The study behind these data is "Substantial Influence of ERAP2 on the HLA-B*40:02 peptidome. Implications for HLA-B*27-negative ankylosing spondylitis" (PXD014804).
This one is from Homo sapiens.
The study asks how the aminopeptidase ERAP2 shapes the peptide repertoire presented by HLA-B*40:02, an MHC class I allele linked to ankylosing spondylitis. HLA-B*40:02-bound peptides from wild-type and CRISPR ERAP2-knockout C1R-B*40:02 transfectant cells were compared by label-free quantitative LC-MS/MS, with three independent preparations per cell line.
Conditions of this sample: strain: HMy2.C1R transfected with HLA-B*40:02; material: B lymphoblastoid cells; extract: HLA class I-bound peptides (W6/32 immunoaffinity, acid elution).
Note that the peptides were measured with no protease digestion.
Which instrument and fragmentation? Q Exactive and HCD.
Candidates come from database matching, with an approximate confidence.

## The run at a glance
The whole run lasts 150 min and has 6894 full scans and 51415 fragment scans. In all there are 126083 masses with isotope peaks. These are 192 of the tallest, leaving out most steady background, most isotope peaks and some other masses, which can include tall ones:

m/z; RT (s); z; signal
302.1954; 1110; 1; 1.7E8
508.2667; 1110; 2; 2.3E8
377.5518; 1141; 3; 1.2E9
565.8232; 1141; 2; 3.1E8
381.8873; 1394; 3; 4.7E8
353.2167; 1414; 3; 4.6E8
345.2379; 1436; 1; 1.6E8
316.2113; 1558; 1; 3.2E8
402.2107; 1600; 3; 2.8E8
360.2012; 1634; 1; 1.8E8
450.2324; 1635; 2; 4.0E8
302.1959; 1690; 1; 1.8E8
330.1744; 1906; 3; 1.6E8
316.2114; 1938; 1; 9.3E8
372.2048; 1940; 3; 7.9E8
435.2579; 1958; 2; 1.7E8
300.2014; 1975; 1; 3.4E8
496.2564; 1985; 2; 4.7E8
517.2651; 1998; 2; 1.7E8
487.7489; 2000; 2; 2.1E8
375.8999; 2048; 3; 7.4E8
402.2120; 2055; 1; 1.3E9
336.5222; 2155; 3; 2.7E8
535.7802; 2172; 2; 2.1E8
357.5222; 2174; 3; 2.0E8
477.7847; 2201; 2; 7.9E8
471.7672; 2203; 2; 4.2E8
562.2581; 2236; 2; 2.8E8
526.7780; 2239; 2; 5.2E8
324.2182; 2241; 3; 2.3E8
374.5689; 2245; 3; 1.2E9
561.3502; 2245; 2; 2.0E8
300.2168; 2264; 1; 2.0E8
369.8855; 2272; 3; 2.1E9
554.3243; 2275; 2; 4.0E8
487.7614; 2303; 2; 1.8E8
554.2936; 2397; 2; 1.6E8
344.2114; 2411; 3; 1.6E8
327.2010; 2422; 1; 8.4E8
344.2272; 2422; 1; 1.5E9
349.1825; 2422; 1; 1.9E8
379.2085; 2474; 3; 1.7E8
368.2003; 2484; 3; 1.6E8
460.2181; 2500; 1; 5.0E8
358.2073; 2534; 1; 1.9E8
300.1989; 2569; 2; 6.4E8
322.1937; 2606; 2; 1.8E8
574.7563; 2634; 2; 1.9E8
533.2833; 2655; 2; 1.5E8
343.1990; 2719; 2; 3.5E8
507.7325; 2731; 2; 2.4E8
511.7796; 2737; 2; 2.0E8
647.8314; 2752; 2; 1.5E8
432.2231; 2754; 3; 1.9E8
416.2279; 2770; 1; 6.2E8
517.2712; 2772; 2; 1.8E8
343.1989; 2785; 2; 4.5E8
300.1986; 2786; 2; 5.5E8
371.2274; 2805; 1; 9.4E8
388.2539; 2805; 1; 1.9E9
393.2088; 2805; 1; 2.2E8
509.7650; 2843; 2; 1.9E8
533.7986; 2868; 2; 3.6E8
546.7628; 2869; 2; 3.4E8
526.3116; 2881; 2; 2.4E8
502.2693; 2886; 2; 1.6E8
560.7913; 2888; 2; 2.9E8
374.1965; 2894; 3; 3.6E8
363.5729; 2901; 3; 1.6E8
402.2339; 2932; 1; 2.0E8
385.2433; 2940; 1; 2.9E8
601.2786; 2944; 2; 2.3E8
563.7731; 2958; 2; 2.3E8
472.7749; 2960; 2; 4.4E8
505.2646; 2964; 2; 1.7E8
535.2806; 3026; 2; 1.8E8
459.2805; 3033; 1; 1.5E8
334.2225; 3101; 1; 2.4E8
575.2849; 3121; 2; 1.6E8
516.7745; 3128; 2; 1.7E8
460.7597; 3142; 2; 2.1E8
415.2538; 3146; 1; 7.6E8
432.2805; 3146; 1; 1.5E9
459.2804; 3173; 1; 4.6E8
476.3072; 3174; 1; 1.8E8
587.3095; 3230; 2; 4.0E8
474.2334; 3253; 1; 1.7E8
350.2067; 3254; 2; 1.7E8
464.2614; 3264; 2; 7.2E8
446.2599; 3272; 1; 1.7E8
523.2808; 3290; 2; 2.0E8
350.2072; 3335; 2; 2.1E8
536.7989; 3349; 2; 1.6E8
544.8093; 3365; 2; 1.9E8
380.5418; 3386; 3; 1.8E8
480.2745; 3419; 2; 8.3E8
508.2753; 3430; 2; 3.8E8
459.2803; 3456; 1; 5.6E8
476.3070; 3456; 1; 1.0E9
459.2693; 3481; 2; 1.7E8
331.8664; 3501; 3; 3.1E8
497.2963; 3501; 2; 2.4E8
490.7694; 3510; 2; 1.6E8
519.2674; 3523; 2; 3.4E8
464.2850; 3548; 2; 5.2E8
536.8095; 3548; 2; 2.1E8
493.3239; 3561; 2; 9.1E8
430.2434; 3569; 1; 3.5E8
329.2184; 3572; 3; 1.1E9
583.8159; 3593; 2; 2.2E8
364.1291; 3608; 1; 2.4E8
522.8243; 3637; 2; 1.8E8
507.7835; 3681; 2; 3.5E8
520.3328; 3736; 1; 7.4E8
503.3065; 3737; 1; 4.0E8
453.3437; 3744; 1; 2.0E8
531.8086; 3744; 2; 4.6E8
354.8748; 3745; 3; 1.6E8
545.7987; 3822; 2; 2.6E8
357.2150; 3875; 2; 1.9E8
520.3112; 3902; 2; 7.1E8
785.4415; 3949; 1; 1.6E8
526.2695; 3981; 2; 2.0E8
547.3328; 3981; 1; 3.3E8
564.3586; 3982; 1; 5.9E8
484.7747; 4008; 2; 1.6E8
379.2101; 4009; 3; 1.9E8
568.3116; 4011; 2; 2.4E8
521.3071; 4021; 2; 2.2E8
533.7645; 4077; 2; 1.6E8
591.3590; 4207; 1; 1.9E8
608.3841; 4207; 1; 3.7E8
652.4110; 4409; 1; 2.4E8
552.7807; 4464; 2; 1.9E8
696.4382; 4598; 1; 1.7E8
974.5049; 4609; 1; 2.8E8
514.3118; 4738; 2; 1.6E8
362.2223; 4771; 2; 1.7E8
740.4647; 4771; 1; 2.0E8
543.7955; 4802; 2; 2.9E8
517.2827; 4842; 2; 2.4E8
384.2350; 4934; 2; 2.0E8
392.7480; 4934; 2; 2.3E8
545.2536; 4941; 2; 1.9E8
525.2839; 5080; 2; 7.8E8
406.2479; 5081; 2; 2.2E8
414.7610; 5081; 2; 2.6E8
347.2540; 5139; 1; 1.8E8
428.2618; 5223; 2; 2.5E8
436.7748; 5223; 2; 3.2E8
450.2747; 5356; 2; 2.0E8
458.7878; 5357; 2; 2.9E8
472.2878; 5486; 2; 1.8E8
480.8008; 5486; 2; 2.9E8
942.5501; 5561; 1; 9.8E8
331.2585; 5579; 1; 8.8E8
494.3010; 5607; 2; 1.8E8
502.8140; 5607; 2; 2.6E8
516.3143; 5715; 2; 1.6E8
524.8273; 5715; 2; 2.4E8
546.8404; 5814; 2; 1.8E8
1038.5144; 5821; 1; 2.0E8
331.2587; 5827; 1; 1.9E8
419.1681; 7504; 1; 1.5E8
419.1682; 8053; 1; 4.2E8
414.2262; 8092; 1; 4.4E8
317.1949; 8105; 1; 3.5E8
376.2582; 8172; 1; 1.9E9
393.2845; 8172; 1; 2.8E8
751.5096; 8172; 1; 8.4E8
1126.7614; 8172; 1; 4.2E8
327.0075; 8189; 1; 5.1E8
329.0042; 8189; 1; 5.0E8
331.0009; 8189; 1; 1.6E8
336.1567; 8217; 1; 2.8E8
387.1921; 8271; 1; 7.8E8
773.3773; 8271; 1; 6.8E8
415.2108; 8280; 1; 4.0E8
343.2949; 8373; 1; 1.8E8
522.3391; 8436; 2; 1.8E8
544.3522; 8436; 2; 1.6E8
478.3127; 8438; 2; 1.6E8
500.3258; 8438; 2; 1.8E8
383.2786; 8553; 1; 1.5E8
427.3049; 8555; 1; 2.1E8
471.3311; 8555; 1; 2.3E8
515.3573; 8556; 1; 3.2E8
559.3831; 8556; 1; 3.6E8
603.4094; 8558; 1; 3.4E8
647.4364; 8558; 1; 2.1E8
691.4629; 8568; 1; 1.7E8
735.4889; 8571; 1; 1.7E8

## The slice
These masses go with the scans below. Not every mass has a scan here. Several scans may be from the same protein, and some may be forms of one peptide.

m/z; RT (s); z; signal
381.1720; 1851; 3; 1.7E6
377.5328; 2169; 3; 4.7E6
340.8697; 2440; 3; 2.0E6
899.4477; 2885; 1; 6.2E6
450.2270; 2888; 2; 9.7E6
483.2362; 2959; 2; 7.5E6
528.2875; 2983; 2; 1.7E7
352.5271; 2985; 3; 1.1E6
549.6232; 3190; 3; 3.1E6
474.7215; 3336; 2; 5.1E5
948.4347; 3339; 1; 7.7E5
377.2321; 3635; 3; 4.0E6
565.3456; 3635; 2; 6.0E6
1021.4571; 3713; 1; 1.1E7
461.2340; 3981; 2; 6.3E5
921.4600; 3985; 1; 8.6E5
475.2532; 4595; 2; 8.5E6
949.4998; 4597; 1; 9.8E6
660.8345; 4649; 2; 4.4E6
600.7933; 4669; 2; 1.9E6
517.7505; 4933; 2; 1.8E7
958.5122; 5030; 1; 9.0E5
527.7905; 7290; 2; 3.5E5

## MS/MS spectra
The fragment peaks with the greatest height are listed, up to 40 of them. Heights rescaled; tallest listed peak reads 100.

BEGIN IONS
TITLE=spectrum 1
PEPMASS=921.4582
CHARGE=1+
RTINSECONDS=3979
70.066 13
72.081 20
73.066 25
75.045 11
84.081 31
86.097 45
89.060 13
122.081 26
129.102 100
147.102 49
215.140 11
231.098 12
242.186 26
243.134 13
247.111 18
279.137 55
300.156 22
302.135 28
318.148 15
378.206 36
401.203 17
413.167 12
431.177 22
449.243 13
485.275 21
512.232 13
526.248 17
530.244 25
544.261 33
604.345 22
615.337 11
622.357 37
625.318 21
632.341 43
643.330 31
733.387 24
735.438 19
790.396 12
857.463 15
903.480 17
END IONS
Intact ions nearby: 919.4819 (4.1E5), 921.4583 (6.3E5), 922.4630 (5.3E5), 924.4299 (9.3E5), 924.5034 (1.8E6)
Explained peaks: 279.14 y_2 +M(ox)L, 378.21 y_3 +V, 449.24 y_4 +A, 243.13 b_2 +IE, 544.26 b_5 +TEA, 643.33 b_6 +V, 526.25 b_5-H2O, 625.32 b_6-H2O, 215.14 a_2, 615.34 a_6, 857.46 precursor-CH4SO, 300.16 int EAV, 302.14 int TEA, 318.15 int AVM(ox), 401.20 int TEAV, 431.18 int ETEA, 72.08 imm(V), 86.10 imm(L/I)
Top candidate: IETEAVM(ox)L
Probability: 99%
Protein: Iron-responsive element-binding protein 2 (IREB2, P48200)

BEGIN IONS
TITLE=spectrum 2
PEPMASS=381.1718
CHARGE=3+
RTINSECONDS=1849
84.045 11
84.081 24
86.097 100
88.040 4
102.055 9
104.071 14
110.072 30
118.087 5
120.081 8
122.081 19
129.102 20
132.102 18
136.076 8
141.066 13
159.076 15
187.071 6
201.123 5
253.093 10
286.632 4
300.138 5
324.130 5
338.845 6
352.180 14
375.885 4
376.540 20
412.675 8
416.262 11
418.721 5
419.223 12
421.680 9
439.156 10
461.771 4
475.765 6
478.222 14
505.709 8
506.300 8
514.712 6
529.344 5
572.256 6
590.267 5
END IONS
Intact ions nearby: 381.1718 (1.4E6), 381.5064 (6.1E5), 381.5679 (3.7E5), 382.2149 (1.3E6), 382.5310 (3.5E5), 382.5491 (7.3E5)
Explained peaks: 132.10 y_1 +I, 352.18 y_5²⁺, 478.22 y_7²⁺ +HD, 187.07 b_2 +GE, 324.13 b_3 +H, 439.16 b_4 +D, 505.71 b_8²⁺, 159.08 a_2, 253.09 int HD, 572.26 int HDYR, 84.05 imm(E-H2O), 86.10 imm(L/I), 88.04 imm(D), 102.06 imm(E), 110.07 imm(H), 136.08 imm(Y)
Top candidate: GEHDYRHDI
Probability: 99%
Protein: RNA-binding protein 5 (RBM5, P52756)

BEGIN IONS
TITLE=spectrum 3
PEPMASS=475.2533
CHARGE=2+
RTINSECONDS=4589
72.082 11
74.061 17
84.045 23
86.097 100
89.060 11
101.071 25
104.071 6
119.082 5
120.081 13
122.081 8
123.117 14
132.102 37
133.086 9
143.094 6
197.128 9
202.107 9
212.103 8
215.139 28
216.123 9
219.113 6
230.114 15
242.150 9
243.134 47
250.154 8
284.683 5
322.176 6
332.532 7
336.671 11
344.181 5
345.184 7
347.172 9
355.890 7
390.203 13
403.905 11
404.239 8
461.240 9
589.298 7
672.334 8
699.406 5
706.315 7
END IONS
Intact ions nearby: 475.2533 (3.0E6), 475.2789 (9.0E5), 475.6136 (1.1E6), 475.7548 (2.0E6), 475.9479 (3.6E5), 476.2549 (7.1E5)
Explained peaks: 132.10 y_1 +L, 243.13 b_2 +LE, 390.20 b_3 +F, 461.24 b_4 +A, 589.30 b_5 +Q, 242.15 y_2-H2O, 344.18 y_3-NH3, 672.33 b_6-H2O, 215.14 a_2, 212.10 int QT-H2O, 219.11 int FA, 230.11 int QT, 347.17 int FAQ, 74.06 imm(T), 84.05 imm(E-H2O), 86.10 imm(L/I), 101.07 imm(Q), 120.08 imm(F)
Top candidate: LEFAQTQL
Probability: 98%
Protein: Glucose-induced degradation protein 8 homolog (GID8, Q9NWU2)

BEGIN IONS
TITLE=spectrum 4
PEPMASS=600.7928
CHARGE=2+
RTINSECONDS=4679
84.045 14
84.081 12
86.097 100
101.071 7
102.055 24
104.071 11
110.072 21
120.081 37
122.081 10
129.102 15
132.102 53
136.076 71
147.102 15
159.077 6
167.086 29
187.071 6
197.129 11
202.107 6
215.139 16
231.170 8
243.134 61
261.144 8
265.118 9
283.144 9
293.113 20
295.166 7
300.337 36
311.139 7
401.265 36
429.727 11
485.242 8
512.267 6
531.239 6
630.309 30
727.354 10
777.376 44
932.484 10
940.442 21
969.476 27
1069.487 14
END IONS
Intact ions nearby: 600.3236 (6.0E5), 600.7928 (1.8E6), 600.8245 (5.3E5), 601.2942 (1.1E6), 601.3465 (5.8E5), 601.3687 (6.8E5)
Explained peaks: 132.10 y_1 +L, 261.14 y_2 +E, 531.24 b_5, 630.31 b_6 +V, 777.38 b_7 +F, 940.44 b_8 +Y, 1069.49 b_9 +E, 243.13 y_2-H2O, 159.08 int SA, 265.12 int YE-CO, 283.14 int FY-CO, 293.11 int YE, 311.14 int FY, 84.05 imm(E-H2O), 84.08 imm(K-NH3), 86.10 imm(L/I), 102.06 imm(E), 120.08 imm(F), 136.08 imm(Y)
Top candidate: KEDSAVFYEL
Probability: 99%
Protein: Probable ATP-dependent RNA helicase DDX23 (DDX23, Q9BUQ8)

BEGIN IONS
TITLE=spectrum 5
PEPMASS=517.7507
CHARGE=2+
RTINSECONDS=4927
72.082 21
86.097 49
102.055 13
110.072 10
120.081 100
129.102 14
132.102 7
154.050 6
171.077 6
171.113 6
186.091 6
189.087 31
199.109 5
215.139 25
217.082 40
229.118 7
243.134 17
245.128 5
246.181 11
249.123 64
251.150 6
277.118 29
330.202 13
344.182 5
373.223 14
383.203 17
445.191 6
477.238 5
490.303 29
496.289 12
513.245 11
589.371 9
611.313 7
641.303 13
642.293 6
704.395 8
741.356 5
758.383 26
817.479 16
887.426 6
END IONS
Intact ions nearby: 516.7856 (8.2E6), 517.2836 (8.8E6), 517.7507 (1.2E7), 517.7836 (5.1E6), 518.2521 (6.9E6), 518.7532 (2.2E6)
Explained peaks: 383.20 y_3 +HQV, 496.29 y_4 +I, 611.31 y_5 +D, 758.38 y_6 +F, 887.43 y_7 +E, 277.12 b_2 +FE, 229.12 y_2-NH3, 741.36 y_6-NH3, 249.12 a_2, 251.15 int IH, 513.25 int FDIH, 72.08 imm(V), 86.10 imm(L/I), 102.06 imm(E), 110.07 imm(H), 120.08 imm(F)
Top candidate: FEFDIHQV
Probability: 99%
Protein: Nuclear pore complex protein Nup85 (NUP85, Q9BW27)

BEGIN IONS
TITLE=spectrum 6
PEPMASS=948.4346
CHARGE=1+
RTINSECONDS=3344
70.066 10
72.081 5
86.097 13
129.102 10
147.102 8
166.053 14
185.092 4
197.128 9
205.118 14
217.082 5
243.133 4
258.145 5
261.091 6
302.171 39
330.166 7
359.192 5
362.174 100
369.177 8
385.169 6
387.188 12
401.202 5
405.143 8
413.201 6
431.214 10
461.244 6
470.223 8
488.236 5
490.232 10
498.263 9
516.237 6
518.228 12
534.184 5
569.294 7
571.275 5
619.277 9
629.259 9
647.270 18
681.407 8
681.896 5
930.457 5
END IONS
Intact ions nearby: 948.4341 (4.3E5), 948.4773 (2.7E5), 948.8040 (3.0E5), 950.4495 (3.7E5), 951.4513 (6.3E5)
Explained peaks: 205.12 y_2 +SV, 302.17 y_3 +P, 431.21 y_4 +E, 261.09 b_2 +ME, 405.14 b_4 +SG, 518.23 b_5 +I, 647.27 b_6 +E, 413.20 y_4-H2O, 629.26 b_6-H2O, 490.23 a_5, 619.28 a_6, 258.15 int SGI, 387.19 int ESGI, 70.07 imm(P), 72.08 imm(V), 86.10 imm(L/I)
Top candidate: MESGIEPSV
Probability: 99%
Protein: Glucose-induced degradation protein 8 homolog (GID8, Q9NWU2)

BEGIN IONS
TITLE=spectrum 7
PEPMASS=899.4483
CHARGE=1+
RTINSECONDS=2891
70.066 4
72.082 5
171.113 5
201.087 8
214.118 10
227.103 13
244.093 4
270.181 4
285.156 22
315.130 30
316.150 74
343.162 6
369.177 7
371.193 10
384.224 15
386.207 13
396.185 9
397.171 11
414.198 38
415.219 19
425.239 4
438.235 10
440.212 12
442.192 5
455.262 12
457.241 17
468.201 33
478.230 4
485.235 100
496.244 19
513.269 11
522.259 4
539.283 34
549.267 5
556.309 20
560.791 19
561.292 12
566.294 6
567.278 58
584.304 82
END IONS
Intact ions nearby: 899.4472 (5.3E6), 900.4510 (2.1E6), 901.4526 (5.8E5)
Explained peaks: 316.15 y_3 +PEA, 415.22 y_4 +V, 201.09 b_2 +AE, 315.13 b_3 +N, 414.20 b_4 +V, 485.24 b_5 +A, 584.30 b_6 +V, 396.19 b_4-H2O, 397.17 b_4-NH3, 566.29 b_6-H2O, 567.28 b_6-NH3, 386.21 a_4, 457.24 a_5, 556.31 a_6, 171.11 int VA, 214.12 int NV, 227.10 int PE, 244.09 int EN, 270.18 int VAV, 285.16 int NVA, 343.16 int ENV, 384.22 int NVAV, 70.07 imm(P), 72.08 imm(V)
Top candidate: AENVAVPEA
Probability: 99%
Protein: Eukaryotic translation initiation factor 3 subunit B (EIF3B, P55884)

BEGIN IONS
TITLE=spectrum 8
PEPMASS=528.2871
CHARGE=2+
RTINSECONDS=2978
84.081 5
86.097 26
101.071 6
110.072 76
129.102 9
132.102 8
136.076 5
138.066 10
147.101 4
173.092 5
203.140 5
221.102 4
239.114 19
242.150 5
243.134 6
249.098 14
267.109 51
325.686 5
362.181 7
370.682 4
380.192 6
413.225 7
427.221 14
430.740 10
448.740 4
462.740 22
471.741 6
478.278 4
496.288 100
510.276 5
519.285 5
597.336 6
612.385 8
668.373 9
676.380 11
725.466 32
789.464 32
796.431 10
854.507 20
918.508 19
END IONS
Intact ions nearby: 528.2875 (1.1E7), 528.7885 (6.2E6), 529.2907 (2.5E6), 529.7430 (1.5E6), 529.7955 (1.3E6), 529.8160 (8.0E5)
Explained peaks: 132.10 y_1 +L, 203.14 y_2 +A, 676.38 y_6, 789.46 y_7 +I, 918.51 y_8 +E, 267.11 b_2 +HE, 380.19 b_3 +I, 370.68 b_6²⁺ +GRM(ox), 427.22 b_7²⁺ +L, 462.74 b_8²⁺ +A, 612.39 y_6-CH4SO, 725.47 y_7-CH4SO, 854.51 y_8-CH4SO, 249.10 b_2-H2O, 362.18 b_3-H2O, 239.11 a_2, 496.29 precursor-CH4SO²⁺, 519.29 precursor-H2O²⁺, 243.13 int EI, 86.10 imm(L/I), 110.07 imm(H)
Top candidate: HEIGRM(ox)LAL
Probability: 99%
Protein: Nuclear pore complex protein Nup205 (NUP205, Q92621)

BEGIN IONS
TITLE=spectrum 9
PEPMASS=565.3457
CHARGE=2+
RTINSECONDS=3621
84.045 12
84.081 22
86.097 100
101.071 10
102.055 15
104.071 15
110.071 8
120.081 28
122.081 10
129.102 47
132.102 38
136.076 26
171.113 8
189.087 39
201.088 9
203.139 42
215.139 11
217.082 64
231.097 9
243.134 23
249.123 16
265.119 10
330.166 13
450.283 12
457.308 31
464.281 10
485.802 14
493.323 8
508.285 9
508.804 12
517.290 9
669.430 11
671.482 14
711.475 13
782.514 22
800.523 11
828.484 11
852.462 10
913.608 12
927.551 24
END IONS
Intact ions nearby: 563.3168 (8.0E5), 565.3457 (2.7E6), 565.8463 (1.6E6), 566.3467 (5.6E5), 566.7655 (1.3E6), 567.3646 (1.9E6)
Explained peaks: 132.10 y_1 +I, 203.14 y_2 +A, 671.48 y_6, 800.52 y_7 +E, 913.61 y_8 +L, 457.31 y_8²⁺, 217.08 b_2 +SE, 330.17 b_3 +L, 828.48 b_7, 927.55 b_8 +V, 464.28 b_8²⁺, 782.51 y_7-H2O, 189.09 a_2, 171.11 int VA, 215.14 int EL-CO, 243.13 int EL, 84.05 imm(E-H2O), 84.08 imm(K-NH3), 86.10 imm(L/I), 102.06 imm(E)
Top candidate: SELEKKLVAI
Probability: 99%
Protein: Nuclear pore complex protein Nup205 (NUP205, Q92621)

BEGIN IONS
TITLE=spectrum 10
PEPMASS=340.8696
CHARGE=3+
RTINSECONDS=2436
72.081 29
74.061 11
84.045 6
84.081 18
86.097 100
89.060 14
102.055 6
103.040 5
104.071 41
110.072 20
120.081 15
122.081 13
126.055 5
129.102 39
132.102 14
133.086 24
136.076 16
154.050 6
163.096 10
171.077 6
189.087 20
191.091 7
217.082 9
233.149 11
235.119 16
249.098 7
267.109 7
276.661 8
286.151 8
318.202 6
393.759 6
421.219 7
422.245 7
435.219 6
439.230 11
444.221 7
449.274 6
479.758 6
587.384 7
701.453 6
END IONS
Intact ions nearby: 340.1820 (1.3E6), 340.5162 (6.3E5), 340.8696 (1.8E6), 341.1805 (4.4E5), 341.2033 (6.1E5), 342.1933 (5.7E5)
Explained peaks: nothing assigned
Top candidate: unidentified

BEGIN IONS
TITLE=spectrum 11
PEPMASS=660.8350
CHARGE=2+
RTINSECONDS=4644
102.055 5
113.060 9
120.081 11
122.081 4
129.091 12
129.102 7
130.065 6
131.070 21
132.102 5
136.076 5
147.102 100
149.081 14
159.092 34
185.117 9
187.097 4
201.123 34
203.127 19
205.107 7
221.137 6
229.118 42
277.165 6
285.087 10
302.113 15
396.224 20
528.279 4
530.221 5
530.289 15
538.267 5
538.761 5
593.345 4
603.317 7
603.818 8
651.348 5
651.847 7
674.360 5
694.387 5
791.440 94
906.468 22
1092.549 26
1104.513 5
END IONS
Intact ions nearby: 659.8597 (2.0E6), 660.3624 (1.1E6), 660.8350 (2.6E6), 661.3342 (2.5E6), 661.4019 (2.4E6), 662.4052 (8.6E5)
Explained peaks: 593.35 y_5, 694.39 y_6 +T, 791.44 y_7 +P, 396.22 y_7²⁺, 906.47 y_8 +D, 1092.55 y_9 +W, 229.12 b_2 +VE, 530.22 b_4 +WD, 1104.51 b_9, 538.27 y_9-NH3²⁺, 201.12 a_2, 302.11 int WD, 674.36 int PTGRYV, 102.06 imm(E), 136.08 imm(Y), 159.09 imm(W)
Top candidate: VEWDPTGRYVV
Probability: 99%
Protein: Eukaryotic translation initiation factor 3 subunit B (EIF3B, P55884)

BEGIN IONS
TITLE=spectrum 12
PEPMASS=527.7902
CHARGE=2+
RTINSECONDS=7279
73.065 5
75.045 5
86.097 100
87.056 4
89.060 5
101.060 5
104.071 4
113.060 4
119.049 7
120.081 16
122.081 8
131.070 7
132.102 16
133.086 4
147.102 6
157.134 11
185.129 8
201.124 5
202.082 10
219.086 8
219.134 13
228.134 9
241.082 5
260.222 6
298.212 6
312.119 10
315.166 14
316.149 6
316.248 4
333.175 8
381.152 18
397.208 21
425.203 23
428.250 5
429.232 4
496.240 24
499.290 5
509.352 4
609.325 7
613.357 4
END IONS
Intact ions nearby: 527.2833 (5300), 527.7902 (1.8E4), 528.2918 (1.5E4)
Explained peaks: 132.10 y_1 +L, 219.13 y_2 +S, 333.18 y_3 +N, 241.08 b_2 +(pyro)-QE, 312.12 b_3 +A, 425.20 b_4 +I, 496.24 b_5 +A, 609.33 b_6 +L, 201.12 y_2-H2O, 315.17 y_3-H2O, 316.15 y_3-NH3, 428.25 y_4-H2O, 429.23 y_4-NH3, 613.36 y_6-NH3, 397.21 a_4, 157.13 int AI-CO, 185.13 int AI, 202.08 int NS, 228.13 int IN, 298.21 int IAL, 86.10 imm(L/I), 87.06 imm(N)
Top candidate: (pyro)-QEAIALINSL
Probability: 99%
Protein: Glucose-induced degradation protein 8 homolog (GID8, Q9NWU2)

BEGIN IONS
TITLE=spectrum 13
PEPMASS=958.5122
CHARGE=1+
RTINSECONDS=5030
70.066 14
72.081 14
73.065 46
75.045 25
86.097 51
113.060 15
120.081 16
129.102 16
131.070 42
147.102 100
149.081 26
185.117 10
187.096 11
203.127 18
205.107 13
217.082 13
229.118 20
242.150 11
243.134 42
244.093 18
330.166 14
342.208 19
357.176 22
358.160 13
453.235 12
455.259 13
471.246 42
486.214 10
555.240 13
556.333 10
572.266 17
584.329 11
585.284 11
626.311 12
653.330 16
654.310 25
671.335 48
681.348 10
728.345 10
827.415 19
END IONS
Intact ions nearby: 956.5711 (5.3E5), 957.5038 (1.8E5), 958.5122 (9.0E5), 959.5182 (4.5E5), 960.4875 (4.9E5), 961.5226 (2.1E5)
Explained peaks: 243.13 b_2 +IE, 471.25 b_4 +VE, 584.33 b_5 +L, 827.42 b_7 +NE, 357.18 y_3-H2O, 453.24 b_4-H2O, 681.35 b_6-NH3, 556.33 a_5, 358.16 int EVE, 72.08 imm(V), 86.10 imm(L/I)
Top candidate: IEVELNEI
Probability: 99%
Protein: Nuclear pore complex protein Nup205 (NUP205, Q92621)

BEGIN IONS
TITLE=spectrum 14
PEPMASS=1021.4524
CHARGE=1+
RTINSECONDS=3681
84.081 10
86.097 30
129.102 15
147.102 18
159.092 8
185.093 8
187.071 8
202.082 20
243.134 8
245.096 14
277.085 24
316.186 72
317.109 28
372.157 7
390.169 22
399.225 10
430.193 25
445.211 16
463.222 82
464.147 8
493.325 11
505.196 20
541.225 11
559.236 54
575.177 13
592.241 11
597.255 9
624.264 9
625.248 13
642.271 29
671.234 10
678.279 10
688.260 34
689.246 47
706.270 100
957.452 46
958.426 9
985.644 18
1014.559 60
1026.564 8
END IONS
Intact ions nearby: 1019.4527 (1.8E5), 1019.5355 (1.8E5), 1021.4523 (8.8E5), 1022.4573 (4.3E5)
Explained peaks: 316.19 y_3 +PSL, 463.22 y_4 +M(ox), 202.08 b_2 +NS, 317.11 b_3 +D, 430.19 b_4 +L, 559.24 b_5 +E, 706.27 b_6 +M(ox), 399.23 y_4-CH4SO, 445.21 y_4-H2O, 541.23 b_5-H2O, 642.27 b_6-CH4SO, 688.26 b_6-H2O, 689.25 b_6-NH3, 678.28 a_6, 957.45 precursor-CH4SO, 185.09 int PS, 243.13 int LE, 245.10 int M(ox)P, 277.09 int EM(ox), 372.16 int LEM(ox)-H2O, 390.17 int LEM(ox), 505.20 int DLEM(ox), 86.10 imm(L/I)
Top candidate: NSDLEM(ox)PSL
Probability: 95%
Protein: Transcriptional activator Myb (MYB, P10242)

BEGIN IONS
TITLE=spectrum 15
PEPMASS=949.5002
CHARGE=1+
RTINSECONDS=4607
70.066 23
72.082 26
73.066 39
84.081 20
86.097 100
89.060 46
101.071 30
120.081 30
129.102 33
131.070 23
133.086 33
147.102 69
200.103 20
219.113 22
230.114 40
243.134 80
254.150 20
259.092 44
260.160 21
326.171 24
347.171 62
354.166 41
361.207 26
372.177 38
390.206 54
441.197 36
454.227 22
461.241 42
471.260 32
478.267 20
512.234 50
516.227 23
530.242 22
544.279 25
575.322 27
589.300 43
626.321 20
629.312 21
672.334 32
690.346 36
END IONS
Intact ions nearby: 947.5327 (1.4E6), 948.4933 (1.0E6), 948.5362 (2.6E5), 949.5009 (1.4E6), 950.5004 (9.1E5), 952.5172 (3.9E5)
Same neutral mass as scan 3, at another charge and at about the same time. Recurring here: that scan's b_2, b_3, b_4 and b_5.
Explained peaks: 260.16 y_2 +QL, 361.21 y_3 +T, 243.13 b_2 +LE, 390.21 b_3 +F, 461.24 b_4 +A, 589.30 b_5 +Q, 690.35 b_6 +T, 471.26 y_4-H2O, 672.33 b_6-H2O, 347.17 int FAQ, 86.10 imm(L/I), 101.07 imm(Q), 120.08 imm(F)
Top candidate: LEFAQTQL
Probability: 98%
Protein: Glucose-induced degradation protein 8 homolog (GID8, Q9NWU2)

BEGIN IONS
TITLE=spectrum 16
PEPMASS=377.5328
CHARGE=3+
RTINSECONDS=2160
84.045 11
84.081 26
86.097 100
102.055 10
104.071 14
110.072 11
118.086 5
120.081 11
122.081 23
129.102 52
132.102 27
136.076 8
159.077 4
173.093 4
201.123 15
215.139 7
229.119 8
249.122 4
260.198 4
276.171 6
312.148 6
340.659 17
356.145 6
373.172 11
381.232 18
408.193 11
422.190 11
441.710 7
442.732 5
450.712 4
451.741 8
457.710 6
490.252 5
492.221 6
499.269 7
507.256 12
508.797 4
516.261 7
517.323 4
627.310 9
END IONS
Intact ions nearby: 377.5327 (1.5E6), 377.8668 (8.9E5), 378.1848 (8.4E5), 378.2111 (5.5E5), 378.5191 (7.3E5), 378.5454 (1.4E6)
Explained peaks: 132.10 y_1 +L, 260.20 y_2 +K, 490.25 y_4 +DD, 627.31 y_5 +H, 451.74 y_7²⁺ +FK, 516.26 y_8²⁺ +E, 229.12 b_2 +VE, 442.73 y_7-H2O²⁺, 507.26 y_8-H2O²⁺, 201.12 a_2, 276.17 int FK, 84.05 imm(E-H2O), 84.08 imm(K-NH3), 86.10 imm(L/I), 102.06 imm(E), 110.07 imm(H), 120.08 imm(F)
Top candidate: VEFKHDDKL
Probability: 99%
Protein: Protein transport protein Sec24D (SEC24D, O94855)

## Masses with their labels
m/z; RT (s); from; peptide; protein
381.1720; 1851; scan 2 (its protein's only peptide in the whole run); GEHDYRHDI; RBM5 (rests on one peptide)
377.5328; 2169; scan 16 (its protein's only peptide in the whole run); VEFKHDDKL; SEC24D (rests on one peptide)
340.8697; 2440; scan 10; unknown; -
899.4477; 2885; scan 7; AENVAVPEA; EIF3B
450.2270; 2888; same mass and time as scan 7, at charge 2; AENVAVPEA; EIF3B
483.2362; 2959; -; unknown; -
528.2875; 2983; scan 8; HEIGRM(ox)LAL; NUP205
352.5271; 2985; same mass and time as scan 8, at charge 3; HEIGRM(ox)LAL; NUP205
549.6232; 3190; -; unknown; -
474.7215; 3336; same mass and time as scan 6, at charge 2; MESGIEPSV; GID8
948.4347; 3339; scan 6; MESGIEPSV; GID8
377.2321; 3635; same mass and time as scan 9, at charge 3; SELEKKLVAI; NUP205
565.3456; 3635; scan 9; SELEKKLVAI; NUP205
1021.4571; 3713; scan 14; NSDLEM(ox)PSL; MYB
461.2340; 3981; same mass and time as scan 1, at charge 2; IETEAVM(ox)L; IREB2
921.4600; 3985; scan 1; IETEAVM(ox)L; IREB2
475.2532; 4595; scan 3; LEFAQTQL; GID8
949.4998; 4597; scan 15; LEFAQTQL; GID8
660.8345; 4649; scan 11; VEWDPTGRYVV; EIF3B
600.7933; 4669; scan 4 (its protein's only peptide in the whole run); KEDSAVFYEL; DDX23 (rests on one peptide)
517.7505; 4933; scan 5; FEFDIHQV; NUP85
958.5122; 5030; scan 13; IEVELNEI; NUP205
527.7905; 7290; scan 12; (pyro)-QEAIALINSL; GID8

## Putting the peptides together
- Scans 3, 6, 12 and 15: 3 peptides of Glucose-induced degradation protein 8 homolog (GID8, Q9NWU2). These scans cover residues 51-59, 80-89 and 122-129 of its 228 residues.
- Scans 7 and 11: 2 peptides of Eukaryotic translation initiation factor 3 subunit B (EIF3B, P55884). These scans cover residues 4-12 and 657-667 of its 814 residues.
- Scans 8, 9 and 13: 3 peptides of Nuclear pore complex protein Nup205 (NUP205, Q92621). These scans cover residues 687-694, 970-979 and 1489-1497 of its 2012 residues.